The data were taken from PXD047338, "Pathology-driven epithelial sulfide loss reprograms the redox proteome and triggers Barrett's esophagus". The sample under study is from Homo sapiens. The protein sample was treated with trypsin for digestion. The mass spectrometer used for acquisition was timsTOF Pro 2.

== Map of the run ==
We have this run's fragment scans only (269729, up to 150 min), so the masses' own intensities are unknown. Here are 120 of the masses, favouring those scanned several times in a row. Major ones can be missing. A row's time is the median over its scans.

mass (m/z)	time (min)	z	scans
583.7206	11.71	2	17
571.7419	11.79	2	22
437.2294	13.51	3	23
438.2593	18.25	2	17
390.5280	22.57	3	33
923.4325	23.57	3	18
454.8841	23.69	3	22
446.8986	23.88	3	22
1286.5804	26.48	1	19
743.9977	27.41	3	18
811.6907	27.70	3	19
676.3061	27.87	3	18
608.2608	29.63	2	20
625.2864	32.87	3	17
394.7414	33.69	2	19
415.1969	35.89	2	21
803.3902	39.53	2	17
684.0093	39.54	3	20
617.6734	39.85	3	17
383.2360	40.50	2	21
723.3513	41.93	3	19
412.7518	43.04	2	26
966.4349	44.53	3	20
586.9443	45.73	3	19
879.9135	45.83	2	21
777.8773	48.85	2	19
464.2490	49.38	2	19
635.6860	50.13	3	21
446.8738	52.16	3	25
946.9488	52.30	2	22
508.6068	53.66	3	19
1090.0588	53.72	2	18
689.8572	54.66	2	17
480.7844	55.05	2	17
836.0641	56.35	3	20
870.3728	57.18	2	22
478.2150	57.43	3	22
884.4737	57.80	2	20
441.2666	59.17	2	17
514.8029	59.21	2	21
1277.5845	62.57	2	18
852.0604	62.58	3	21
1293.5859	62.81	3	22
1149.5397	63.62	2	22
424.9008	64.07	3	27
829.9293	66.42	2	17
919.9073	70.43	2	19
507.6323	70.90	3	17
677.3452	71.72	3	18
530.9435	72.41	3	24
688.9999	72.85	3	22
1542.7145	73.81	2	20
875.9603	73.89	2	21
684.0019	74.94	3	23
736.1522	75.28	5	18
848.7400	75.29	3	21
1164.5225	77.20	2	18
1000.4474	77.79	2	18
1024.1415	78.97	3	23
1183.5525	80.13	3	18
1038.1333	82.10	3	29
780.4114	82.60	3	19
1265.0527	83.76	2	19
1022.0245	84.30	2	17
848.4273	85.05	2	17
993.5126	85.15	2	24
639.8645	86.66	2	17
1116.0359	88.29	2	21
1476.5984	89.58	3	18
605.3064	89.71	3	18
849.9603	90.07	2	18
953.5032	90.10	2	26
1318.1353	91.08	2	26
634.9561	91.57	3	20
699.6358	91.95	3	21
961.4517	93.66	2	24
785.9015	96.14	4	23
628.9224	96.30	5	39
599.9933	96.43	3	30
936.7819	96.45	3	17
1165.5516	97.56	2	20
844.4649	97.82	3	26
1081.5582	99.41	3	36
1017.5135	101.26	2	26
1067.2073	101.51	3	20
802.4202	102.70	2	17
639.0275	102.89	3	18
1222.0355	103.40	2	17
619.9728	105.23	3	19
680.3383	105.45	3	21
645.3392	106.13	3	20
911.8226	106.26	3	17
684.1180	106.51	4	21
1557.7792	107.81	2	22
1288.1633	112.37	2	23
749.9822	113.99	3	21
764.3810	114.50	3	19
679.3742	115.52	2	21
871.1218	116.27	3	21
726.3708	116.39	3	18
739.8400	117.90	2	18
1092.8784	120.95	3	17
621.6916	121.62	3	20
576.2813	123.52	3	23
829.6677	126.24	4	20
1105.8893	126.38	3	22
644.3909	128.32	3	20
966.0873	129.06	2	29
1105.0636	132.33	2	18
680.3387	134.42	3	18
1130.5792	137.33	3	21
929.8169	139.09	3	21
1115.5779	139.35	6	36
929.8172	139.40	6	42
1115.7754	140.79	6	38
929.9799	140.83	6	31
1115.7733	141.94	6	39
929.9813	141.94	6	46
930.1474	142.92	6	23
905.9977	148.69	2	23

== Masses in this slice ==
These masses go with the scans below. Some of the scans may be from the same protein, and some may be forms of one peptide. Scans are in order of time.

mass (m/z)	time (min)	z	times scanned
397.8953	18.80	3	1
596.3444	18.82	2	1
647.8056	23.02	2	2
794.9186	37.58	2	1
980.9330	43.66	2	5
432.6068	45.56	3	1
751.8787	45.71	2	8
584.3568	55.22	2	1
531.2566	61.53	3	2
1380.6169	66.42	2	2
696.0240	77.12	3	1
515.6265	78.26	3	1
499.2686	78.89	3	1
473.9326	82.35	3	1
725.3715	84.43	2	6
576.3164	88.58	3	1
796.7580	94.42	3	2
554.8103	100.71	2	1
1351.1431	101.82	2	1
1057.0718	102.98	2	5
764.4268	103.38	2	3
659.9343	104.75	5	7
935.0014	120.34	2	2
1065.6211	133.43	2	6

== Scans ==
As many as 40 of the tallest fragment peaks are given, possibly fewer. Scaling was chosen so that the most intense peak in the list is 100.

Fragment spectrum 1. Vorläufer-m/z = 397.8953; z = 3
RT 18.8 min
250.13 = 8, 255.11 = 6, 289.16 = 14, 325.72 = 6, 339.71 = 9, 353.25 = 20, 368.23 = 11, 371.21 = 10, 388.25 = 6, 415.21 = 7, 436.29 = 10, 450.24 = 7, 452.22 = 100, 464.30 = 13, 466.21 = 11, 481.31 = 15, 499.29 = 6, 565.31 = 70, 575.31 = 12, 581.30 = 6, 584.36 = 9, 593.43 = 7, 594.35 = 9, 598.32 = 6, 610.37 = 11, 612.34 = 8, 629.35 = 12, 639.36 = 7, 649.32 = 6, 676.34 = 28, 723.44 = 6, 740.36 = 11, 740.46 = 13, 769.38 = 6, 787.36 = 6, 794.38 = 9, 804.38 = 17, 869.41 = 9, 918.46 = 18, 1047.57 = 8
Ranking:
- KKLEQLYNR	90%
Source protein: DCN1-like protein 1 (DCUN1D1, Q96GG9)
Interpreted peaks:
250.13 = 8 [n/a], 255.11 = 6 [n/a], 289.16 = 14 [y2+], 325.72 = 6 [n/a], 339.71 = 9 [n/a], 353.25 = 20 [n/a], 368.23 = 11 [n/a], 371.21 = 10 [n/a], 388.25 = 6 [n/a], 415.21 = 7 [n/a], 436.29 = 10 [n/a], 450.24 = 7 [n/a], 452.22 = 100 [y3+], 464.30 = 13 [n/a], 466.21 = 11 [n/a], 481.31 = 15 [b4-H2O+], 499.29 = 6 [int(KLEQ)], 565.31 = 70 [y4+], 575.31 = 12 [n/a], 581.30 = 6 [n/a], 584.36 = 9 [n/a], 593.43 = 7 [n/a], 594.35 = 9 [n/a], 598.32 = 6 [n/a], 610.37 = 11 [n/a], 612.34 = 8 [n/a], 629.35 = 12 [n/a], 639.36 = 7 [n/a], 649.32 = 6 [n/a], 676.34 = 28 [y5-NH3+], 723.44 = 6 [b6-NH3+], 740.36 = 11 [n/a], 740.46 = 13 [b6+], 769.38 = 6 [n/a], 787.36 = 6 [n/a], 794.38 = 9 [n/a], 804.38 = 17 [n/a], 869.41 = 9 [n/a], 918.46 = 18 [y7-NH3+], 1047.57 = 8 [n/a]

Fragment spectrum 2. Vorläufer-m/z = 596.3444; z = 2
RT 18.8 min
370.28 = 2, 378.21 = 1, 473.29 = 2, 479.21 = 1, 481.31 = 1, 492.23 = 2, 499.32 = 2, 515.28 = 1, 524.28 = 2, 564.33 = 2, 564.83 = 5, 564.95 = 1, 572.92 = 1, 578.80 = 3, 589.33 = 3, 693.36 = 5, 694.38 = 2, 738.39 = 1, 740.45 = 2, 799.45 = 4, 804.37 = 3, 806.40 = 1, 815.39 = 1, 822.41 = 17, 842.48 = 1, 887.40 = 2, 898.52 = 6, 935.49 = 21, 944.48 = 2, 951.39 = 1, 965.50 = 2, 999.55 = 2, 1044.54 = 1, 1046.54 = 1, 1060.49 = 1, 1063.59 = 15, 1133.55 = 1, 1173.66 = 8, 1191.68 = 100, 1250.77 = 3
Ranking:
- KKLEQLYNR	99%
Source protein: DCN1-like protein 1 (DCUN1D1, Q96GG9)
Interpreted peaks:
370.28 = 2 [b3+], 378.21 = 1 [n/a], 473.29 = 2 [n/a], 479.21 = 1 [n/a], 481.31 = 1 [b4-H2O+], 492.23 = 2 [n/a], 499.32 = 2 [b4+], 515.28 = 1 [n/a], 524.28 = 2 [n/a], 564.33 = 2 [n/a], 564.83 = 5 [n/a], 564.95 = 1 [n/a], 572.92 = 1 [n/a], 578.80 = 3 [n/a], 589.33 = 3 [n/a], 693.36 = 5 [y5+], 694.38 = 2 [n/a], 738.39 = 1 [n/a], 740.45 = 2 [n/a], 799.45 = 4 [n/a], 804.37 = 3 [n/a], 806.40 = 1 [n/a], 815.39 = 1 [n/a], 822.41 = 17 [y6+], 842.48 = 1 [n/a], 887.40 = 2 [n/a], 898.52 = 6 [n/a], 935.49 = 21 [y7+], 944.48 = 2 [n/a], 951.39 = 1 [n/a], 965.50 = 2 [n/a], 999.55 = 2 [b8-H2O+], 1044.54 = 1 [n/a], 1046.54 = 1 [n/a], 1060.49 = 1 [n/a], 1063.59 = 15 [y8+], 1133.55 = 1 [n/a], 1173.66 = 8 [n/a], 1191.68 = 100 [prec+], 1250.77 = 3 [n/a]

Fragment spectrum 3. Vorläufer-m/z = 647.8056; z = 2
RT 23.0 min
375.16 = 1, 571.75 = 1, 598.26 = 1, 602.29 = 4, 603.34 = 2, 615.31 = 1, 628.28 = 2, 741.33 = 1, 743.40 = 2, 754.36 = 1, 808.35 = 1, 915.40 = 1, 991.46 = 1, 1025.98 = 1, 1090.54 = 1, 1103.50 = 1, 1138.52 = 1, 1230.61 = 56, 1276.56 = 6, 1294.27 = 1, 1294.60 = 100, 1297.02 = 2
Ranking:
- RM[+15.9949]GESDDSILR	90%
Source protein: Small ribosomal subunit protein eS21 (RPS21, P63220)
Interpreted peaks:
375.16 = 1 [n/a], 571.75 = 1 [n/a], 598.26 = 1 [n/a], 602.29 = 4 [n/a], 603.34 = 2 [y5+], 615.31 = 1 [n/a], 628.28 = 2 [n/a], 741.33 = 1 [n/a], 743.40 = 2 [n/a], 754.36 = 1 [n/a], 808.35 = 1 [n/a], 915.40 = 1 [n/a], 991.46 = 1 [y9+], 1025.98 = 1 [n/a], 1090.54 = 1 [n/a], 1103.50 = 1 [n/a], 1138.52 = 1 [y10+], 1230.61 = 56 [n/a], 1276.56 = 6 [n/a], 1294.27 = 1 [n/a], 1294.60 = 100 [prec+], 1297.02 = 2 [n/a]

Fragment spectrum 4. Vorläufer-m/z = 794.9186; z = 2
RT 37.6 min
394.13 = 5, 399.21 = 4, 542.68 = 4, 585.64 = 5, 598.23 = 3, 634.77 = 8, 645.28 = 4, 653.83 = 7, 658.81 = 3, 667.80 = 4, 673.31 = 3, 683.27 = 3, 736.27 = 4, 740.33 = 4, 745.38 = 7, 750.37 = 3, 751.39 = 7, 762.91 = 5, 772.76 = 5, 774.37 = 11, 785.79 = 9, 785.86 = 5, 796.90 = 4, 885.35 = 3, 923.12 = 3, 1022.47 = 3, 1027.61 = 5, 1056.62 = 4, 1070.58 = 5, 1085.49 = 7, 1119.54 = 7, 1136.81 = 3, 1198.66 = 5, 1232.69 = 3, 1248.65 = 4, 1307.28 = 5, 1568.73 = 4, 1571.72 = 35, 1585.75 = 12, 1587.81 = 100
Ranking:
- VKEIVM[+15.9949]VTQGPSER	90%
Source protein: Liprin-beta-2 (PPFIBP2, Q8ND30)
Interpreted peaks:
394.13 = 5 [n/a], 399.21 = 4 [n/a], 542.68 = 4 [n/a], 585.64 = 5 [n/a], 598.23 = 3 [n/a], 634.77 = 8 [n/a], 645.28 = 4 [n/a], 653.83 = 7 [n/a], 658.81 = 3 [n/a], 667.80 = 4 [n/a], 673.31 = 3 [n/a], 683.27 = 3 [n/a], 736.27 = 4 [n/a], 740.33 = 4 [n/a], 745.38 = 7 [y13++], 750.37 = 3 [n/a], 751.39 = 7 [n/a], 762.91 = 5 [n/a], 772.76 = 5 [n/a], 774.37 = 11 [y7+], 785.79 = 9 [n/a], 785.86 = 5 [n/a], 796.90 = 4 [n/a], 885.35 = 3 [n/a], 923.12 = 3 [n/a], 1022.47 = 3 [n/a], 1027.61 = 5 [n/a], 1056.62 = 4 [n/a], 1070.58 = 5 [n/a], 1085.49 = 7 [n/a], 1119.54 = 7 [y10+], 1136.81 = 3 [n/a], 1198.66 = 5 [b11+], 1232.69 = 3 [n/a], 1248.65 = 4 [n/a], 1307.28 = 5 [n/a], 1568.73 = 4 [n/a], 1571.72 = 35 [n/a], 1585.75 = 12 [n/a], 1587.81 = 100 [n/a]

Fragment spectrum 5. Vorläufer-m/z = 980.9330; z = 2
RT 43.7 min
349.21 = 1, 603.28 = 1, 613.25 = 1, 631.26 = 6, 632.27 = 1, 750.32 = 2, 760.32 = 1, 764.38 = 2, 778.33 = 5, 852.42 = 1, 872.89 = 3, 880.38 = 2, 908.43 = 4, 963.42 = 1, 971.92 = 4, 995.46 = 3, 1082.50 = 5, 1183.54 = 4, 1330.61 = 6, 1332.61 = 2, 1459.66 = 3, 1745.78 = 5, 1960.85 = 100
Ranking: unassigned

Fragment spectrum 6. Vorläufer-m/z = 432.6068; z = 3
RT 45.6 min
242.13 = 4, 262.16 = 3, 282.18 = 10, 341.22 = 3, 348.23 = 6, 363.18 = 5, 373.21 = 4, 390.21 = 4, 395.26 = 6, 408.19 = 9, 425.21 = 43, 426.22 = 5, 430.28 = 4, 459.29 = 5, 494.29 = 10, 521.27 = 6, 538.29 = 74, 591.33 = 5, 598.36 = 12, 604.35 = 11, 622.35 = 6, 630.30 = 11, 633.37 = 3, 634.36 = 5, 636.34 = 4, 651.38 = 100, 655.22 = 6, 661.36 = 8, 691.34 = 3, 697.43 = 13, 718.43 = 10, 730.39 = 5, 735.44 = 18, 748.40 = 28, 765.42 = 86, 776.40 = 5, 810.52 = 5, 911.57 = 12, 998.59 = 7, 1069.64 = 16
Ranking:
- LLASTLVHSVKK	90%
Source protein: Bcl-2-associated transcription factor 1 (BCLAF1, Q9NYF8)
Interpreted peaks:
242.13 = 4 [n/a], 262.16 = 3 [n/a], 282.18 = 10 [n/a], 341.22 = 3 [n/a], 348.23 = 6 [n/a], 363.18 = 5 [n/a], 373.21 = 4 [n/a], 390.21 = 4 [n/a], 395.26 = 6 [n/a], 408.19 = 9 [n/a], 425.21 = 43 [n/a], 426.22 = 5 [n/a], 430.28 = 4 [n/a], 459.29 = 5 [n/a], 494.29 = 10 [n/a], 521.27 = 6 [n/a], 538.29 = 74 [n/a], 591.33 = 5 [n/a], 598.36 = 12 [y5+], 604.35 = 11 [n/a], 622.35 = 6 [n/a], 630.30 = 11 [n/a], 633.37 = 3 [n/a], 634.36 = 5 [n/a], 636.34 = 4 [n/a], 651.38 = 100 [n/a], 655.22 = 6 [n/a], 661.36 = 8 [n/a], 691.34 = 3 [n/a], 697.43 = 13 [y6+], 718.43 = 10 [n/a], 730.39 = 5 [n/a], 735.44 = 18 [n/a], 748.40 = 28 [n/a], 765.42 = 86 [n/a], 776.40 = 5 [n/a], 810.52 = 5 [y7+], 911.57 = 12 [y8+], 998.59 = 7 [y9+], 1069.64 = 16 [y10+]

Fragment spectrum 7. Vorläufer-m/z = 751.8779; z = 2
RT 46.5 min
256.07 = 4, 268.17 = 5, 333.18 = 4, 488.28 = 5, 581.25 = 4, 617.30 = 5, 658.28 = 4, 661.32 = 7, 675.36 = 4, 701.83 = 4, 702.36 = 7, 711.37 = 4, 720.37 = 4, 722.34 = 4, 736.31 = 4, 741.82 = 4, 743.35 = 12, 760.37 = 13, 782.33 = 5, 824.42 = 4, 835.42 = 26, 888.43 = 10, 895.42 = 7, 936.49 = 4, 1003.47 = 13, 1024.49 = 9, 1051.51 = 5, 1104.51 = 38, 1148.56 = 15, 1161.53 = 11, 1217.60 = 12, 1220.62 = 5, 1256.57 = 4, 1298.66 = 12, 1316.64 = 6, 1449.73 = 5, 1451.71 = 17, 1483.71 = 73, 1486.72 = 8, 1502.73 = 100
Ranking:
- VSVLTDQVEAQGEK	90%
Source protein: Liprin-beta-2 (PPFIBP2, Q8ND30) (or a close relative)
Interpreted peaks:
256.07 = 4 [n/a], 268.17 = 5 [b3-H2O+], 333.18 = 4 [y3+], 488.28 = 5 [n/a], 581.25 = 4 [n/a], 617.30 = 5 [n/a], 658.28 = 4 [n/a], 661.32 = 7 [y6+], 675.36 = 4 [n/a], 701.83 = 4 [n/a], 702.36 = 7 [y13++], 711.37 = 4 [n/a], 720.37 = 4 [n/a], 722.34 = 4 [n/a], 736.31 = 4 [n/a], 741.82 = 4 [n/a], 743.35 = 12 [y7-NH3+], 760.37 = 13 [y7+], 782.33 = 5 [n/a], 824.42 = 4 [n/a], 835.42 = 26 [n/a], 888.43 = 10 [y8+], 895.42 = 7 [n/a], 936.49 = 4 [n/a], 1003.47 = 13 [y9+], 1024.49 = 9 [n/a], 1051.51 = 5 [n/a], 1104.51 = 38 [y10+], 1148.56 = 15 [n/a], 1161.53 = 11 [n/a], 1217.60 = 12 [y11+], 1220.62 = 5 [n/a], 1256.57 = 4 [n/a], 1298.66 = 12 [y12-H2O+], 1316.64 = 6 [n/a], 1449.73 = 5 [n/a], 1451.71 = 17 [n/a], 1483.71 = 73 [n/a], 1486.72 = 8 [n/a], 1502.73 = 100 [n/a]

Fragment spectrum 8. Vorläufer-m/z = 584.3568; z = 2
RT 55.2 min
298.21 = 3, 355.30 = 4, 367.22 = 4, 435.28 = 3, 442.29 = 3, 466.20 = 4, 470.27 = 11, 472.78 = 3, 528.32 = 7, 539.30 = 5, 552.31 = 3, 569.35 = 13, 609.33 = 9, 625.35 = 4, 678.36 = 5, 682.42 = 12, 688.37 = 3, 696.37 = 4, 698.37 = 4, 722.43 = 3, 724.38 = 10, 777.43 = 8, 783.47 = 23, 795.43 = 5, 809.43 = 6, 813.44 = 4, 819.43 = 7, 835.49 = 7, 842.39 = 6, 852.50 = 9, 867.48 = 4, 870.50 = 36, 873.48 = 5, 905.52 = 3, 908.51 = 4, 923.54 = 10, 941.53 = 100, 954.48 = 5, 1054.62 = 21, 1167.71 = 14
Against scan 6, this peptide measures about 128.10 Da lighter. Moved by the same mass: that scan's y5+ to 470.27 (y4+ here), y7+ to 682.42 (y6+ here), y8+ to 783.47 (y7+ here), y9+ to 870.50 (y8+ here), y10+ to 941.53 (y9+ here).
Ranking:
- LLASTLVHSVK	99%
Source protein: Bcl-2-associated transcription factor 1 (BCLAF1, Q9NYF8)
Interpreted peaks:
298.21 = 3 [b3+], 355.30 = 4 [n/a], 367.22 = 4 [n/a], 435.28 = 3 [n/a], 442.29 = 3 [n/a], 466.20 = 4 [n/a], 470.27 = 11 [y4+], 472.78 = 3 [n/a], 528.32 = 7 [n/a], 539.30 = 5 [n/a], 552.31 = 3 [y5-NH3+], 569.35 = 13 [n/a], 609.33 = 9 [n/a], 625.35 = 4 [n/a], 678.36 = 5 [n/a], 682.42 = 12 [y6+], 688.37 = 3 [n/a], 696.37 = 4 [n/a], 698.37 = 4 [n/a], 722.43 = 3 [n/a], 724.38 = 10 [n/a], 777.43 = 8 [n/a], 783.47 = 23 [y7+], 795.43 = 5 [n/a], 809.43 = 6 [n/a], 813.44 = 4 [n/a], 819.43 = 7 [n/a], 835.49 = 7 [b8+], 842.39 = 6 [n/a], 852.50 = 9 [y8-H2O+], 867.48 = 4 [n/a], 870.50 = 36 [y8+], 873.48 = 5 [n/a], 905.52 = 3 [n/a], 908.51 = 4 [n/a], 923.54 = 10 [y9-H2O+], 941.53 = 100 [y9+], 954.48 = 5 [n/a], 1054.62 = 21 [y10+], 1167.71 = 14 [prec+]

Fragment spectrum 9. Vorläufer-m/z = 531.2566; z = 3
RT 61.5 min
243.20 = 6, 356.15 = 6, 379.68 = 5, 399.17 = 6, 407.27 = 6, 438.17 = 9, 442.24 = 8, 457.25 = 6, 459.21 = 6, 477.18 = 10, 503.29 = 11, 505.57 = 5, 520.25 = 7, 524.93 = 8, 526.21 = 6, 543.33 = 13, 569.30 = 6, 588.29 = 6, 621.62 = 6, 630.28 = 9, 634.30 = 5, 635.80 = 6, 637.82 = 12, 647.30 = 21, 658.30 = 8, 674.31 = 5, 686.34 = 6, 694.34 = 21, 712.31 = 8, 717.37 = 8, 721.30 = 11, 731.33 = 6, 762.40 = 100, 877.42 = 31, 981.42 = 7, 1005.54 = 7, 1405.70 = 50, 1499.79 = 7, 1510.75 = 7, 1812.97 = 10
Ranking:
- WNATNKDPEELFK	90%
Source protein: Liprin-beta-2 (PPFIBP2, Q8ND30)
Interpreted peaks:
243.20 = 6 [n/a], 356.15 = 6 [n/a], 379.68 = 5 [n/a], 399.17 = 6 [n/a], 407.27 = 6 [y3+], 438.17 = 9 [n/a], 442.24 = 8 [n/a], 457.25 = 6 [n/a], 459.21 = 6 [n/a], 477.18 = 10 [n/a], 503.29 = 11 [n/a], 505.57 = 5 [n/a], 520.25 = 7 [n/a], 524.93 = 8 [n/a], 526.21 = 6 [n/a], 543.33 = 13 [n/a], 569.30 = 6 [n/a], 588.29 = 6 [n/a], 621.62 = 6 [n/a], 630.28 = 9 [n/a], 634.30 = 5 [n/a], 635.80 = 6 [n/a], 637.82 = 12 [y11-NH3++], 647.30 = 21 [n/a], 658.30 = 8 [n/a], 674.31 = 5 [n/a], 686.34 = 6 [n/a], 694.34 = 21 [y12-H2O++], 712.31 = 8 [n/a], 717.37 = 8 [n/a], 721.30 = 11 [n/a], 731.33 = 6 [n/a], 762.40 = 100 [y6+], 877.42 = 31 [y7+], 981.42 = 7 [n/a], 1005.54 = 7 [y8+], 1405.70 = 50 [y12+], 1499.79 = 7 [n/a], 1510.75 = 7 [n/a], 1812.97 = 10 [n/a]

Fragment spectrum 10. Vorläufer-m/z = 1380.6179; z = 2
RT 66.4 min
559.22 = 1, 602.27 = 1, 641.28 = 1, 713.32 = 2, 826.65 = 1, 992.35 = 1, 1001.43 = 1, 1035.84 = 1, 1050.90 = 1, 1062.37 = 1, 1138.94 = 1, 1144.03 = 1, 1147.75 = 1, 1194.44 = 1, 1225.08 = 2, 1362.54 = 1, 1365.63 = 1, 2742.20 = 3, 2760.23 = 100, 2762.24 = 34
Ranking:
- NEETPAAPTPAGATGGSSAWLDSSSENR	60%
- anything else	40%
Source protein: Mitochondrial antiviral-signaling protein (MAVS, Q7Z434), if the peptide is right
Interpreted peaks:
559.22 = 1 [n/a], 602.27 = 1 [n/a], 641.28 = 1 [n/a], 713.32 = 2 [b7+], 826.65 = 1 [n/a], 992.35 = 1 [n/a], 1001.43 = 1 [n/a], 1035.84 = 1 [n/a], 1050.90 = 1 [n/a], 1062.37 = 1 [n/a], 1138.94 = 1 [n/a], 1144.03 = 1 [y24++], 1147.75 = 1 [n/a], 1194.44 = 1 [n/a], 1225.08 = 2 [n/a], 1362.54 = 1 [n/a], 1365.63 = 1 [b15+], 2742.20 = 3 [n/a], 2760.23 = 100 [prec+], 2762.24 = 34 [n/a]

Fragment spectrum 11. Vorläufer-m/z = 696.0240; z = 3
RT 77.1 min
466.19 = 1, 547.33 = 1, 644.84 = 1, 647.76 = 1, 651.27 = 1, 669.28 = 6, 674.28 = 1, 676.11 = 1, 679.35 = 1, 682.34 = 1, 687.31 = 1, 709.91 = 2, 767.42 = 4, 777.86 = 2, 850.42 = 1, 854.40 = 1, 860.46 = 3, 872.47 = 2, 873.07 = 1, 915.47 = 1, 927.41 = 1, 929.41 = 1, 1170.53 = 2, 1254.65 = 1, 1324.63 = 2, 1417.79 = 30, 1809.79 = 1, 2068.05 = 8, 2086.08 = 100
Ranking:
- [-17.0265]-QKENADPRPPVQFPNLPR	60%
- anything else	40%
Source protein: Protein DDI1 homolog 2 (DDI2, Q5TDH0), if the peptide is right
Interpreted peaks:
466.19 = 1 [b4-NH3+], 547.33 = 1 [int(PRPPV)], 644.84 = 1 [n/a], 647.76 = 1 [n/a], 651.27 = 1 [b6-H2O+], 669.28 = 6 [b6+], 674.28 = 1 [n/a], 676.11 = 1 [n/a], 679.35 = 1 [n/a], 682.34 = 1 [n/a], 687.31 = 1 [n/a], 709.91 = 2 [n/a], 767.42 = 4 [n/a], 777.86 = 2 [n/a], 850.42 = 1 [n/a], 854.40 = 1 [n/a], 860.46 = 3 [n/a], 872.47 = 2 [n/a], 873.07 = 1 [n/a], 915.47 = 1 [y16-NH3++], 927.41 = 1 [n/a], 929.41 = 1 [n/a], 1170.53 = 2 [n/a], 1254.65 = 1 [n/a], 1324.63 = 2 [n/a], 1417.79 = 30 [y12+], 1809.79 = 1 [n/a], 2068.05 = 8 [n/a], 2086.08 = 100 [prec+]

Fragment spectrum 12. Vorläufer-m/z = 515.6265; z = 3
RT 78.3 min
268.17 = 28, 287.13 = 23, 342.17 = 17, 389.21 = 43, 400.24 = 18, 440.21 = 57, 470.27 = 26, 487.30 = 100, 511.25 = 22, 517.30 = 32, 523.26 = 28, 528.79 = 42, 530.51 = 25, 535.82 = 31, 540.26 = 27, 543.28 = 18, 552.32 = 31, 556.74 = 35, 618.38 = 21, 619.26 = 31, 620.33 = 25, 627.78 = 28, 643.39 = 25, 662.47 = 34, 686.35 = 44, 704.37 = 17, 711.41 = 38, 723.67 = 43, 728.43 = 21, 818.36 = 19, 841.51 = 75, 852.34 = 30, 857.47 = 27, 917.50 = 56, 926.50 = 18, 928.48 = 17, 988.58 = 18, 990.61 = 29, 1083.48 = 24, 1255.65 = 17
Ranking:
- QLSEVFIQLPSRK	90%
Source protein: SWI/SNF-related matrix-associated actin-dependent regulator of chromatin subfamily A member 2 (SMARCA2, P51531) (or a close relative)
Interpreted peaks:
268.17 = 28 [n/a], 287.13 = 23 [n/a], 342.17 = 17 [n/a], 389.21 = 43 [int(FIQ)], 400.24 = 18 [n/a], 440.21 = 57 [b4-H2O+], 470.27 = 26 [y4-NH3+], 487.30 = 100 [y4+], 511.25 = 22 [n/a], 517.30 = 32 [n/a], 523.26 = 28 [n/a], 528.79 = 42 [n/a], 530.51 = 25 [n/a], 535.82 = 31 [y9-NH3++], 540.26 = 27 [b5-NH3+], 543.28 = 18 [n/a], 552.32 = 31 [n/a], 556.74 = 35 [n/a], 618.38 = 21 [n/a], 619.26 = 31 [n/a], 620.33 = 25 [n/a], 627.78 = 28 [n/a], 643.39 = 25 [n/a], 662.47 = 34 [n/a], 686.35 = 44 [b6-H2O+], 704.37 = 17 [b6+], 711.41 = 38 [y6-NH3+], 723.67 = 43 [n/a], 728.43 = 21 [y6+], 818.36 = 19 [n/a], 841.51 = 75 [y7+], 852.34 = 30 [n/a], 857.47 = 27 [n/a], 917.50 = 56 [n/a], 926.50 = 18 [n/a], 928.48 = 17 [b8-NH3+], 988.58 = 18 [y8+], 990.61 = 29 [n/a], 1083.48 = 24 [n/a], 1255.65 = 17 [n/a]

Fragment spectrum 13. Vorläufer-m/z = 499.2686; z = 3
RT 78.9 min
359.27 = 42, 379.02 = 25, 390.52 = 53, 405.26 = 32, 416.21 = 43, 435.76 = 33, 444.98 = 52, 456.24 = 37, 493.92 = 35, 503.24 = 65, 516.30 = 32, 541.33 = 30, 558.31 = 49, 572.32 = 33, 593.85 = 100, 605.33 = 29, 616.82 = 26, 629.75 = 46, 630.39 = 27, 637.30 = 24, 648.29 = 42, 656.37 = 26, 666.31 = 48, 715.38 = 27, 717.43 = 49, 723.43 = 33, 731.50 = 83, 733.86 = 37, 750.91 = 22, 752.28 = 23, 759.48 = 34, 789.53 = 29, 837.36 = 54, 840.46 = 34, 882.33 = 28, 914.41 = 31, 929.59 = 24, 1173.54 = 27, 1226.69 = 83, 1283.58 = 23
Ranking:
- GKFILSIAYSPDGK	90%
Source protein: Superkiller complex protein 8 (SKIC8, Q9GZS3)
Interpreted peaks:
359.27 = 42 [n/a], 379.02 = 25 [n/a], 390.52 = 53 [n/a], 405.26 = 32 [n/a], 416.21 = 43 [y4+], 435.76 = 33 [n/a], 444.98 = 52 [n/a], 456.24 = 37 [n/a], 493.92 = 35 [n/a], 503.24 = 65 [y5+], 516.30 = 32 [n/a], 541.33 = 30 [n/a], 558.31 = 49 [n/a], 572.32 = 33 [n/a], 593.85 = 100 [n/a], 605.33 = 29 [n/a], 616.82 = 26 [n/a], 629.75 = 46 [n/a], 630.39 = 27 [n/a], 637.30 = 24 [n/a], 648.29 = 42 [y6-H2O+], 656.37 = 26 [n/a], 666.31 = 48 [y6+], 715.38 = 27 [n/a], 717.43 = 49 [n/a], 723.43 = 33 [n/a], 731.50 = 83 [n/a], 733.86 = 37 [n/a], 750.91 = 22 [n/a], 752.28 = 23 [n/a], 759.48 = 34 [b7+], 789.53 = 29 [n/a], 837.36 = 54 [n/a], 840.46 = 34 [n/a], 882.33 = 28 [n/a], 914.41 = 31 [n/a], 929.59 = 24 [n/a], 1173.54 = 27 [n/a], 1226.69 = 83 [n/a], 1283.58 = 23 [n/a]

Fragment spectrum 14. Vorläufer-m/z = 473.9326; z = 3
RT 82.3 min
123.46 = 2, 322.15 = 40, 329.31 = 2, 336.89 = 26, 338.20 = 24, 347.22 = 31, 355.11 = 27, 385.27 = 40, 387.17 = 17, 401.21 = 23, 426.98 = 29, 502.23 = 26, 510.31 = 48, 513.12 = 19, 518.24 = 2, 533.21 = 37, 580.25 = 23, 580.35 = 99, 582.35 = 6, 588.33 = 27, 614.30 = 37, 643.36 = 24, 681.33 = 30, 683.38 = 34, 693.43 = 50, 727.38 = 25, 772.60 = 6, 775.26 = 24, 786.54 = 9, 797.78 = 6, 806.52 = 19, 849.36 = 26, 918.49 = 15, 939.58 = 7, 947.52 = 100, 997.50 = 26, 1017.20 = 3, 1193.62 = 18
Ranking:
- LLEEEIIAFSKK	85%
- anything else	15%
Source protein: Septin-10 (SEPTIN10, Q9P0V9)
Interpreted peaks:
123.46 = 2 [n/a], 322.15 = 40 [n/a], 329.31 = 2 [n/a], 336.89 = 26 [n/a], 338.20 = 24 [b3-H2O+], 347.22 = 31 [y6++], 355.11 = 27 [n/a], 385.27 = 40 [n/a], 387.17 = 17 [n/a], 401.21 = 23 [n/a], 426.98 = 29 [n/a], 502.23 = 26 [n/a], 510.31 = 48 [n/a], 513.12 = 19 [n/a], 518.24 = 2 [n/a], 533.21 = 37 [n/a], 580.25 = 23 [n/a], 580.35 = 99 [y5+], 582.35 = 6 [n/a], 588.33 = 27 [y10-H2O++], 614.30 = 37 [b5+], 643.36 = 24 [n/a], 681.33 = 30 [n/a], 683.38 = 34 [n/a], 693.43 = 50 [y6+], 727.38 = 25 [b6+], 772.60 = 6 [n/a], 775.26 = 24 [n/a], 786.54 = 9 [n/a], 797.78 = 6 [n/a], 806.52 = 19 [y7+], 849.36 = 26 [n/a], 918.49 = 15 [n/a], 939.58 = 7 [n/a], 947.52 = 100 [n/a], 997.50 = 26 [n/a], 1017.20 = 3 [n/a], 1193.62 = 18 [n/a]

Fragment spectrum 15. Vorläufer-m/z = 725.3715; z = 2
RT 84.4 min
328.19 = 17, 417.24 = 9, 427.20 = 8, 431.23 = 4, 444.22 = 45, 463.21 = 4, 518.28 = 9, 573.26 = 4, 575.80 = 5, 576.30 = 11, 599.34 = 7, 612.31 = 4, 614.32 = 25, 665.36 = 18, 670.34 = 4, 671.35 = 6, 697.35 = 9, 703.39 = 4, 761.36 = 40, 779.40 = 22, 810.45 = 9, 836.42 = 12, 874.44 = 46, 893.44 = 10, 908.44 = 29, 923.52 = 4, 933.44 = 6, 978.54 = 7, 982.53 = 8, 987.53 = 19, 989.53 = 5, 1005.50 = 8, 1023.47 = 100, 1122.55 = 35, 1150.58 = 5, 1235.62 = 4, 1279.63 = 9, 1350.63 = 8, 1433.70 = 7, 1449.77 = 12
Ranking: no peptide assigned

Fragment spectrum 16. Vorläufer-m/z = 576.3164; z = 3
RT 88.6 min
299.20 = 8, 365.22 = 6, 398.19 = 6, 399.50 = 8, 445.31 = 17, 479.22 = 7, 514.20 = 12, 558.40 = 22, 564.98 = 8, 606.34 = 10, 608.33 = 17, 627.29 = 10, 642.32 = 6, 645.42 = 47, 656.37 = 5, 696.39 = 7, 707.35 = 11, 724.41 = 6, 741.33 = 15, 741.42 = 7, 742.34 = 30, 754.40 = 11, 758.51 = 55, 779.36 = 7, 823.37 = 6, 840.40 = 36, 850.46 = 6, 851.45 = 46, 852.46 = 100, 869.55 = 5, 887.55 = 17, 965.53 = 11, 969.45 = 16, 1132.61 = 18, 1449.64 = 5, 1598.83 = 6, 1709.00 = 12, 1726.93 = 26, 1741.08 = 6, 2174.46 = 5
Ranking:
- DFNHINVELSLLGKK	99%
Source protein: Large ribosomal subunit protein uL6 (RPL9, P32969)
Interpreted peaks:
299.20 = 8 [n/a], 365.22 = 6 [n/a], 398.19 = 6 [n/a], 399.50 = 8 [n/a], 445.31 = 17 [y4+], 479.22 = 7 [n/a], 514.20 = 12 [b4+], 558.40 = 22 [y5+], 564.98 = 8 [n/a], 606.34 = 10 [n/a], 608.33 = 17 [n/a], 627.29 = 10 [b5+], 642.32 = 6 [n/a], 645.42 = 47 [y6+], 656.37 = 5 [n/a], 696.39 = 7 [n/a], 707.35 = 11 [n/a], 724.41 = 6 [y13-NH3++], 741.33 = 15 [b6+], 741.42 = 7 [n/a], 742.34 = 30 [n/a], 754.40 = 11 [n/a], 758.51 = 55 [y7+], 779.36 = 7 [n/a], 823.37 = 6 [b7-NH3+], 840.40 = 36 [b7+], 850.46 = 6 [n/a], 851.45 = 46 [n/a], 852.46 = 100 [n/a], 869.55 = 5 [y8-H2O+], 887.55 = 17 [y8+], 965.53 = 11 [n/a], 969.45 = 16 [b8+], 1132.61 = 18 [n/a], 1449.64 = 5 [n/a], 1598.83 = 6 [n/a], 1709.00 = 12 [n/a], 1726.93 = 26 [prec+], 1741.08 = 6 [n/a], 2174.46 = 5 [n/a]

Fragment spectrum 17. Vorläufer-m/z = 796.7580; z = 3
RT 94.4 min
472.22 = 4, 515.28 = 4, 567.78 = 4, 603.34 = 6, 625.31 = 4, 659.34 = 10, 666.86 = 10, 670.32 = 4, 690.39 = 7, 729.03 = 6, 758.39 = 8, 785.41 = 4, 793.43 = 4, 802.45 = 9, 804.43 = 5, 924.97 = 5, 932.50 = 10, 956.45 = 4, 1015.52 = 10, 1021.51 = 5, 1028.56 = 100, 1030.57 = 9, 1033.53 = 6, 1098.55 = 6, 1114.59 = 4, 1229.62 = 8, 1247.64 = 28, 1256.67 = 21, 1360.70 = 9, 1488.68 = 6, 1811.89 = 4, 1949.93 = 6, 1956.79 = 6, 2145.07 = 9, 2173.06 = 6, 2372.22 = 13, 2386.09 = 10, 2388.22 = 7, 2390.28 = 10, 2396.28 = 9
Ranking:
- M[+15.9949]KTILSNQTVDIPENVDITLK	90%
Source protein: Large ribosomal subunit protein uL6 (RPL9, P32969)
Interpreted peaks:
472.22 = 4 [n/a], 515.28 = 4 [n/a], 567.78 = 4 [n/a], 603.34 = 6 [b5+], 625.31 = 4 [n/a], 659.34 = 10 [n/a], 666.86 = 10 [n/a], 670.32 = 4 [n/a], 690.39 = 7 [b6+], 729.03 = 6 [n/a], 758.39 = 8 [n/a], 785.41 = 4 [b14-NH3++], 793.43 = 4 [n/a], 802.45 = 9 [y7+], 804.43 = 5 [b7+], 924.97 = 5 [n/a], 932.50 = 10 [b8+], 956.45 = 4 [n/a], 1015.52 = 10 [b9-H2O+], 1021.51 = 5 [n/a], 1028.56 = 100 [y9+], 1030.57 = 9 [n/a], 1033.53 = 6 [b9+], 1098.55 = 6 [n/a], 1114.59 = 4 [b10-H2O+], 1229.62 = 8 [b11-H2O+], 1247.64 = 28 [b11+], 1256.67 = 21 [y11+], 1360.70 = 9 [b12+], 1488.68 = 6 [n/a], 1811.89 = 4 [n/a], 1949.93 = 6 [n/a], 1956.79 = 6 [n/a], 2145.07 = 9 [n/a], 2173.06 = 6 [n/a], 2372.22 = 13 [n/a], 2386.09 = 10 [n/a], 2388.22 = 7 [n/a], 2390.28 = 10 [n/a], 2396.28 = 9 [n/a]

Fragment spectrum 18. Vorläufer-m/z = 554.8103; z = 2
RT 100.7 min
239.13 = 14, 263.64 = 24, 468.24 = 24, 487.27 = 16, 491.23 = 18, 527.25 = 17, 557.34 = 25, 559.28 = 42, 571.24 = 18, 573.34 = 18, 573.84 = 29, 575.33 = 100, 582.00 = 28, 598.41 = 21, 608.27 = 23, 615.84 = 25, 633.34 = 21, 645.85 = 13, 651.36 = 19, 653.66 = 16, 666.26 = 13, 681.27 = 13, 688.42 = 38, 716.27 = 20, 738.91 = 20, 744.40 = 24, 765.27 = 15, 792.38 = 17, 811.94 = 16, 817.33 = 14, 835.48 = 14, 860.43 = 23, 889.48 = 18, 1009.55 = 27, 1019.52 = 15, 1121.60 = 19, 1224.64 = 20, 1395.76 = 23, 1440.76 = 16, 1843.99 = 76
Ranking:
- VSSINSRFAK	90%
Source protein: Exosome complex component CSL4 (EXOSC1, Q9Y3B2)
Interpreted peaks:
239.13 = 14 [n/a], 263.64 = 24 [n/a], 468.24 = 24 [n/a], 487.27 = 16 [n/a], 491.23 = 18 [n/a], 527.25 = 17 [n/a], 557.34 = 25 [n/a], 559.28 = 42 [n/a], 571.24 = 18 [n/a], 573.34 = 18 [n/a], 573.84 = 29 [n/a], 575.33 = 100 [n/a], 582.00 = 28 [n/a], 598.41 = 21 [n/a], 608.27 = 23 [n/a], 615.84 = 25 [n/a], 633.34 = 21 [n/a], 645.85 = 13 [n/a], 651.36 = 19 [n/a], 653.66 = 16 [n/a], 666.26 = 13 [n/a], 681.27 = 13 [n/a], 688.42 = 38 [n/a], 716.27 = 20 [n/a], 738.91 = 20 [n/a], 744.40 = 24 [b7+], 765.27 = 15 [n/a], 792.38 = 17 [n/a], 811.94 = 16 [n/a], 817.33 = 14 [n/a], 835.48 = 14 [y7+], 860.43 = 23 [n/a], 889.48 = 18 [n/a], 1009.55 = 27 [y9+], 1019.52 = 15 [n/a], 1121.60 = 19 [n/a], 1224.64 = 20 [n/a], 1395.76 = 23 [n/a], 1440.76 = 16 [n/a], 1843.99 = 76 [n/a]

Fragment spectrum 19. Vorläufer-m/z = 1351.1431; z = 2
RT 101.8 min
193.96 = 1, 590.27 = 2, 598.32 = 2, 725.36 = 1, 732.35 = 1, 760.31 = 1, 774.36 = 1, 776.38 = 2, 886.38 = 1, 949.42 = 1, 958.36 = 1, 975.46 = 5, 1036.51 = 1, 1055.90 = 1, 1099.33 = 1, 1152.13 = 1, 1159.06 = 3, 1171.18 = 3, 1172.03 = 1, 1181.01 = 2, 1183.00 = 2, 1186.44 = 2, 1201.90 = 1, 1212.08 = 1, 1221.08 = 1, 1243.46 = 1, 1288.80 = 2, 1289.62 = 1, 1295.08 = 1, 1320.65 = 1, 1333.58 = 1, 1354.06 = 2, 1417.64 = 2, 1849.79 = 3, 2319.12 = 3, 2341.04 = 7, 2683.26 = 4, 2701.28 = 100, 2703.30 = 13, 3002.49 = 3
Ranking:
- LM[+15.9949]SELVSN[+0.9840]GVQIYQFPTDDDTIAK	35%
- anything else	65%
Source protein: Septin-10 (SEPTIN10, Q9P0V9), if the peptide is right
Interpreted peaks:
193.96 = 1 [n/a], 590.27 = 2 [n/a], 598.32 = 2 [n/a], 725.36 = 1 [n/a], 732.35 = 1 [n/a], 760.31 = 1 [n/a], 774.36 = 1 [n/a], 776.38 = 2 [b7+], 886.38 = 1 [n/a], 949.42 = 1 [n/a], 958.36 = 1 [n/a], 975.46 = 5 [y9+], 1036.51 = 1 [n/a], 1055.90 = 1 [n/a], 1099.33 = 1 [n/a], 1152.13 = 1 [n/a], 1159.06 = 3 [n/a], 1171.18 = 3 [n/a], 1172.03 = 1 [n/a], 1181.01 = 2 [n/a], 1183.00 = 2 [n/a], 1186.44 = 2 [n/a], 1201.90 = 1 [n/a], 1212.08 = 1 [y22-H2O++], 1221.08 = 1 [y22++], 1243.46 = 1 [n/a], 1288.80 = 2 [n/a], 1289.62 = 1 [n/a], 1295.08 = 1 [n/a], 1320.65 = 1 [n/a], 1333.58 = 1 [n/a], 1354.06 = 2 [n/a], 1417.64 = 2 [n/a], 1849.79 = 3 [n/a], 2319.12 = 3 [n/a], 2341.04 = 7 [n/a], 2683.26 = 4 [n/a], 2701.28 = 100 [prec+], 2703.30 = 13 [n/a], 3002.49 = 3 [n/a]

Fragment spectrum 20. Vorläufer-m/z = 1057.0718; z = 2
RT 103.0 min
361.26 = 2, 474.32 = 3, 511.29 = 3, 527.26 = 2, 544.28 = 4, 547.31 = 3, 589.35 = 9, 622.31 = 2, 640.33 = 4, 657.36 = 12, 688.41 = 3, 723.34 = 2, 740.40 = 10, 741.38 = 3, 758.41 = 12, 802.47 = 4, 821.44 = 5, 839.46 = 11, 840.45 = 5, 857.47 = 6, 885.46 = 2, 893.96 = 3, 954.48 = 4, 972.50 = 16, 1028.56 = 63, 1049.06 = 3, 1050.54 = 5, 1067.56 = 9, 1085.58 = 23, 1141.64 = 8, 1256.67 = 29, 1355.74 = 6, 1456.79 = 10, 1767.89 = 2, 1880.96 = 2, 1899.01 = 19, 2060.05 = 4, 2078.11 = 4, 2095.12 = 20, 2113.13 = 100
Compared with scan 17, this peptide measures about 275.12 Da lighter. Shared peaks include scan 17's y7+, y9+ and y11+. Moved by the same mass: scan 17's b9+ to 758.41 (b7+ here), b11+ to 972.50 (b9+ here), b12+ to 1085.58 (b10+ here).
Ranking:
- TILSNQTVDIPENVDITLK	99%
Source protein: Large ribosomal subunit protein uL6 (RPL9, P32969)
Interpreted peaks:
361.26 = 2 [n/a], 474.32 = 3 [y4+], 511.29 = 3 [b5-H2O+], 527.26 = 2 [n/a], 544.28 = 4 [n/a], 547.31 = 3 [n/a], 589.35 = 9 [y5+], 622.31 = 2 [n/a], 640.33 = 4 [b6-NH3+], 657.36 = 12 [b6+], 688.41 = 3 [n/a], 723.34 = 2 [n/a], 740.40 = 10 [b7-H2O+], 741.38 = 3 [b7-NH3+], 758.41 = 12 [b7+], 802.47 = 4 [y7+], 821.44 = 5 [n/a], 839.46 = 11 [b8-H2O+], 840.45 = 5 [b8-NH3+], 857.47 = 6 [b8+], 885.46 = 2 [n/a], 893.96 = 3 [n/a], 954.48 = 4 [b9-H2O+], 972.50 = 16 [b9+], 1028.56 = 63 [y9+], 1049.06 = 3 [n/a], 1050.54 = 5 [n/a], 1067.56 = 9 [b10-H2O+], 1085.58 = 23 [b10+], 1141.64 = 8 [y10+], 1256.67 = 29 [y11+], 1355.74 = 6 [y12+], 1456.79 = 10 [y13+], 1767.89 = 2 [y16-H2O+], 1880.96 = 2 [n/a], 1899.01 = 19 [y17+], 2060.05 = 4 [n/a], 2078.11 = 4 [n/a], 2095.12 = 20 [n/a], 2113.13 = 100 [prec+]

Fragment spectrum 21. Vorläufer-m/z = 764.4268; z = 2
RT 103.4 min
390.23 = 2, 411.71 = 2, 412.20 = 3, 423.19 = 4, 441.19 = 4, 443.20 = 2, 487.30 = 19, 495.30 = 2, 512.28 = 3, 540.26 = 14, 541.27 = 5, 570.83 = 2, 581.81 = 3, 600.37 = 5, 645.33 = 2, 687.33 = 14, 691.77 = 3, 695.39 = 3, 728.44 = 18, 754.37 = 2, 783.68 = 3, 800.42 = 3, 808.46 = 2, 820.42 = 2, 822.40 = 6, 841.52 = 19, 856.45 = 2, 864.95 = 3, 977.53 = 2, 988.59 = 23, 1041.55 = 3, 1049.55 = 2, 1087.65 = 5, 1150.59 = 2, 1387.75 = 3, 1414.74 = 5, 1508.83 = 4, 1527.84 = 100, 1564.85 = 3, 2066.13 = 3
Relative to scan 12, the neutral mass is about 17.02 Da lighter. Shared peaks include scan 12's y4+, y6+, y7+ and y8+.
Ranking:
- [-17.0265]-QLSEVFIQLPSRK	99%
Source protein: SWI/SNF-related matrix-associated actin-dependent regulator of chromatin subfamily A member 2 (SMARCA2, P51531) (or a close relative)
Interpreted peaks:
390.23 = 2 [n/a], 411.71 = 2 [n/a], 412.20 = 3 [n/a], 423.19 = 4 [b4-H2O+], 441.19 = 4 [b4+], 443.20 = 2 [n/a], 487.30 = 19 [y4+], 495.30 = 2 [n/a], 512.28 = 3 [n/a], 540.26 = 14 [b5+], 541.27 = 5 [n/a], 570.83 = 2 [n/a], 581.81 = 3 [n/a], 600.37 = 5 [y5+], 645.33 = 2 [n/a], 687.33 = 14 [b6+], 691.77 = 3 [n/a], 695.39 = 3 [n/a], 728.44 = 18 [y6+], 754.37 = 2 [n/a], 783.68 = 3 [n/a], 800.42 = 3 [b7+], 808.46 = 2 [n/a], 820.42 = 2 [n/a], 822.40 = 6 [n/a], 841.52 = 19 [y7+], 856.45 = 2 [n/a], 864.95 = 3 [n/a], 977.53 = 2 [n/a], 988.59 = 23 [y8+], 1041.55 = 3 [b9+], 1049.55 = 2 [n/a], 1087.65 = 5 [y9+], 1150.59 = 2 [n/a], 1387.75 = 3 [n/a], 1414.74 = 5 [n/a], 1508.83 = 4 [n/a], 1527.84 = 100 [prec+], 1564.85 = 3 [n/a], 2066.13 = 3 [n/a]

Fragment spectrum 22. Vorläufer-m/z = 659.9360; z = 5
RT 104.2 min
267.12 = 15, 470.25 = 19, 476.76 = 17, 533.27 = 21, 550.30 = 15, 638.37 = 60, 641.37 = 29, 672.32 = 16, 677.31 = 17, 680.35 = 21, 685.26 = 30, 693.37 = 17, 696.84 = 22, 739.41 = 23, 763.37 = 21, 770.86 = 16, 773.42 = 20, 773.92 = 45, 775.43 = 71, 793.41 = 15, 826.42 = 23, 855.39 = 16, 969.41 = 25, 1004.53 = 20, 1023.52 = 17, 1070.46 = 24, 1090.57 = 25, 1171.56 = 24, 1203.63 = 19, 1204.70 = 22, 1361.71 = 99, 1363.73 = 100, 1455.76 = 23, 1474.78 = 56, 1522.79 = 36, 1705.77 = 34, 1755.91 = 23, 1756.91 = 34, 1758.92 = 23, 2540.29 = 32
Ranking: no confident match

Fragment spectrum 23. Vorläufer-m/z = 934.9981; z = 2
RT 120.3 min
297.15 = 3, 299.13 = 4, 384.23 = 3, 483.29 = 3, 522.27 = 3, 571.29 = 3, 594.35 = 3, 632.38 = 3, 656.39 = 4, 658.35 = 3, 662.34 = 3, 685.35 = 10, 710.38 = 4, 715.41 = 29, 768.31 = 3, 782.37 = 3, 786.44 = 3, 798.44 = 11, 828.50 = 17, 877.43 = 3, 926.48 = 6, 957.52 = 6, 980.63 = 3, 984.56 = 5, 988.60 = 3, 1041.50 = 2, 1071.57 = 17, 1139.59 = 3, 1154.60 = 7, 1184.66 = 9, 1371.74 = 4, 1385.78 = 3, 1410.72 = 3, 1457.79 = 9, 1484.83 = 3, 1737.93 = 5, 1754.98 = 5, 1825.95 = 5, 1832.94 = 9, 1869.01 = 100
Ranking:
- GGPSLSSVLNELPSAATLR	90%
Source protein: Isoform 2 of Voltage-gated chloride channel TMC4 (TMC4, Q7Z404-1)
Interpreted peaks:
297.15 = 3 [n/a], 299.13 = 4 [n/a], 384.23 = 3 [n/a], 483.29 = 3 [n/a], 522.27 = 3 [n/a], 571.29 = 3 [n/a], 594.35 = 3 [n/a], 632.38 = 3 [n/a], 656.39 = 4 [n/a], 658.35 = 3 [n/a], 662.34 = 3 [n/a], 685.35 = 10 [b8+], 710.38 = 4 [n/a], 715.41 = 29 [y7+], 768.31 = 3 [n/a], 782.37 = 3 [n/a], 786.44 = 3 [n/a], 798.44 = 11 [b9+], 828.50 = 17 [y8+], 877.43 = 3 [n/a], 926.48 = 6 [prec-NH3++], 957.52 = 6 [y9+], 980.63 = 3 [n/a], 984.56 = 5 [n/a], 988.60 = 3 [n/a], 1041.50 = 2 [n/a], 1071.57 = 17 [y10+], 1139.59 = 3 [n/a], 1154.60 = 7 [b12+], 1184.66 = 9 [y11+], 1371.74 = 4 [n/a], 1385.78 = 3 [n/a], 1410.72 = 3 [n/a], 1457.79 = 9 [y14+], 1484.83 = 3 [n/a], 1737.93 = 5 [y17-NH3+], 1754.98 = 5 [y17+], 1825.95 = 5 [n/a], 1832.94 = 9 [n/a], 1869.01 = 100 [prec+]

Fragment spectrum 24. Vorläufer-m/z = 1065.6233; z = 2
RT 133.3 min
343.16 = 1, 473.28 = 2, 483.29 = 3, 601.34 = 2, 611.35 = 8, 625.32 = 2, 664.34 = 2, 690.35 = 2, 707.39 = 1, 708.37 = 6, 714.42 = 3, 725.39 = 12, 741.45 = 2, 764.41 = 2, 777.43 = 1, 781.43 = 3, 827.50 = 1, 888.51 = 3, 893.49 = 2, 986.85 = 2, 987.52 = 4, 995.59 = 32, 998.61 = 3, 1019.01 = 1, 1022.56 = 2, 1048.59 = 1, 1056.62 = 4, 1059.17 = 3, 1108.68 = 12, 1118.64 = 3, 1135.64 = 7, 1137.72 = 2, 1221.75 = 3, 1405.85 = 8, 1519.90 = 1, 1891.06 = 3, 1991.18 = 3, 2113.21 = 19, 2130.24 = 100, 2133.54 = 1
Ranking:
- QIIQQNPSLLPALLQQIGR	99%
Source protein: UV excision repair protein RAD23 homolog B (RAD23B, P54727)
Interpreted peaks:
343.16 = 1 [n/a], 473.28 = 2 [y4+], 483.29 = 3 [b4+], 601.34 = 2 [y5+], 611.35 = 8 [b5+], 625.32 = 2 [n/a], 664.34 = 2 [n/a], 690.35 = 2 [n/a], 707.39 = 1 [b6-H2O+], 708.37 = 6 [b6-NH3+], 714.42 = 3 [y6+], 725.39 = 12 [b6+], 741.45 = 2 [n/a], 764.41 = 2 [n/a], 777.43 = 1 [n/a], 781.43 = 3 [n/a], 827.50 = 1 [y7+], 888.51 = 3 [y16++], 893.49 = 2 [n/a], 986.85 = 2 [n/a], 987.52 = 4 [n/a], 995.59 = 32 [y9+], 998.61 = 3 [n/a], 1019.01 = 1 [n/a], 1022.56 = 2 [b9+], 1048.59 = 1 [n/a], 1056.62 = 4 [prec-H2O++], 1059.17 = 3 [n/a], 1108.68 = 12 [y10+], 1118.64 = 3 [b10-NH3+], 1135.64 = 7 [b10+], 1137.72 = 2 [n/a], 1221.75 = 3 [y11+], 1405.85 = 8 [y13+], 1519.90 = 1 [y14+], 1891.06 = 3 [n/a], 1991.18 = 3 [n/a], 2113.21 = 19 [n/a], 2130.24 = 100 [prec+], 2133.54 = 1 [n/a]

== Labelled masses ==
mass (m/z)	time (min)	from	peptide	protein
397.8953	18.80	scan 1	KKLEQLYNR	DCUN1D1
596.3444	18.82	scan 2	KKLEQLYNR	DCUN1D1
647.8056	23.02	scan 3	RM[+15.9949]GESDDSILR	RPS21
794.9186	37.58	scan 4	VKEIVM[+15.9949]VTQGPSER	PPFIBP2
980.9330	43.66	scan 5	no label	-
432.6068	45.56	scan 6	LLASTLVHSVKK	BCLAF1
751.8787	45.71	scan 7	VSVLTDQVEAQGEK	PPFIBP2 (or a close relative)
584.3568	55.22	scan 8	LLASTLVHSVK	BCLAF1
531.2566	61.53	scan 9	WNATNKDPEELFK	PPFIBP2
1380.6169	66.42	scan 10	NEETPAAPTPAGATGGSSAWLDSSSENR (uncertain)	MAVS, if the peptide is right
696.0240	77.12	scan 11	[-17.0265]-QKENADPRPPVQFPNLPR (uncertain)	DDI2, if the peptide is right
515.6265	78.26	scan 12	QLSEVFIQLPSRK	SMARCA2 (or a close relative)
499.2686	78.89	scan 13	GKFILSIAYSPDGK	SKIC8
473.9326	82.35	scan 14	LLEEEIIAFSKK	SEPTIN10
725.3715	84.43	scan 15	no label	-
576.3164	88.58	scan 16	DFNHINVELSLLGKK	RPL9
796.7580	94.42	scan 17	M[+15.9949]KTILSNQTVDIPENVDITLK	RPL9
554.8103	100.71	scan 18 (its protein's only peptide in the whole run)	VSSINSRFAK	EXOSC1 (rests on one peptide)
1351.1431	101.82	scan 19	LM[+15.9949]SELVSN[+0.9840]GVQIYQFPTDDDTIAK (only a guess)	SEPTIN10, if the peptide is right
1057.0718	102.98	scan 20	TILSNQTVDIPENVDITLK	RPL9
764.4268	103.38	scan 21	[-17.0265]-QLSEVFIQLPSRK	SMARCA2 (or a close relative)
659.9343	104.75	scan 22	no label	-
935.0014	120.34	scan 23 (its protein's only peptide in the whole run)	GGPSLSSVLNELPSAATLR	TMC4 (rests on one peptide)
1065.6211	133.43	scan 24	QIIQQNPSLLPALLQQIGR	RAD23B

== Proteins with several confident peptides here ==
- Scans 4, 7 and 9: 3 peptides of Liprin-beta-2 (PPFIBP2, Q8ND30). These scans cover residues 125-138, 313-326 and 342-354 of its 876 residues. 1 of the peptides could also come from a close relative.
- Scans 6 and 8: 2 peptides of Bcl-2-associated transcription factor 1 (BCLAF1, Q9NYF8). These scans cover residues 570-581 of its 920 residues.
- Scans 16, 17 and 20: 3 peptides of Large ribosomal subunit protein uL6 (RPL9, P32969). These scans cover residues 1-21 and 37-51 of its 192 residues.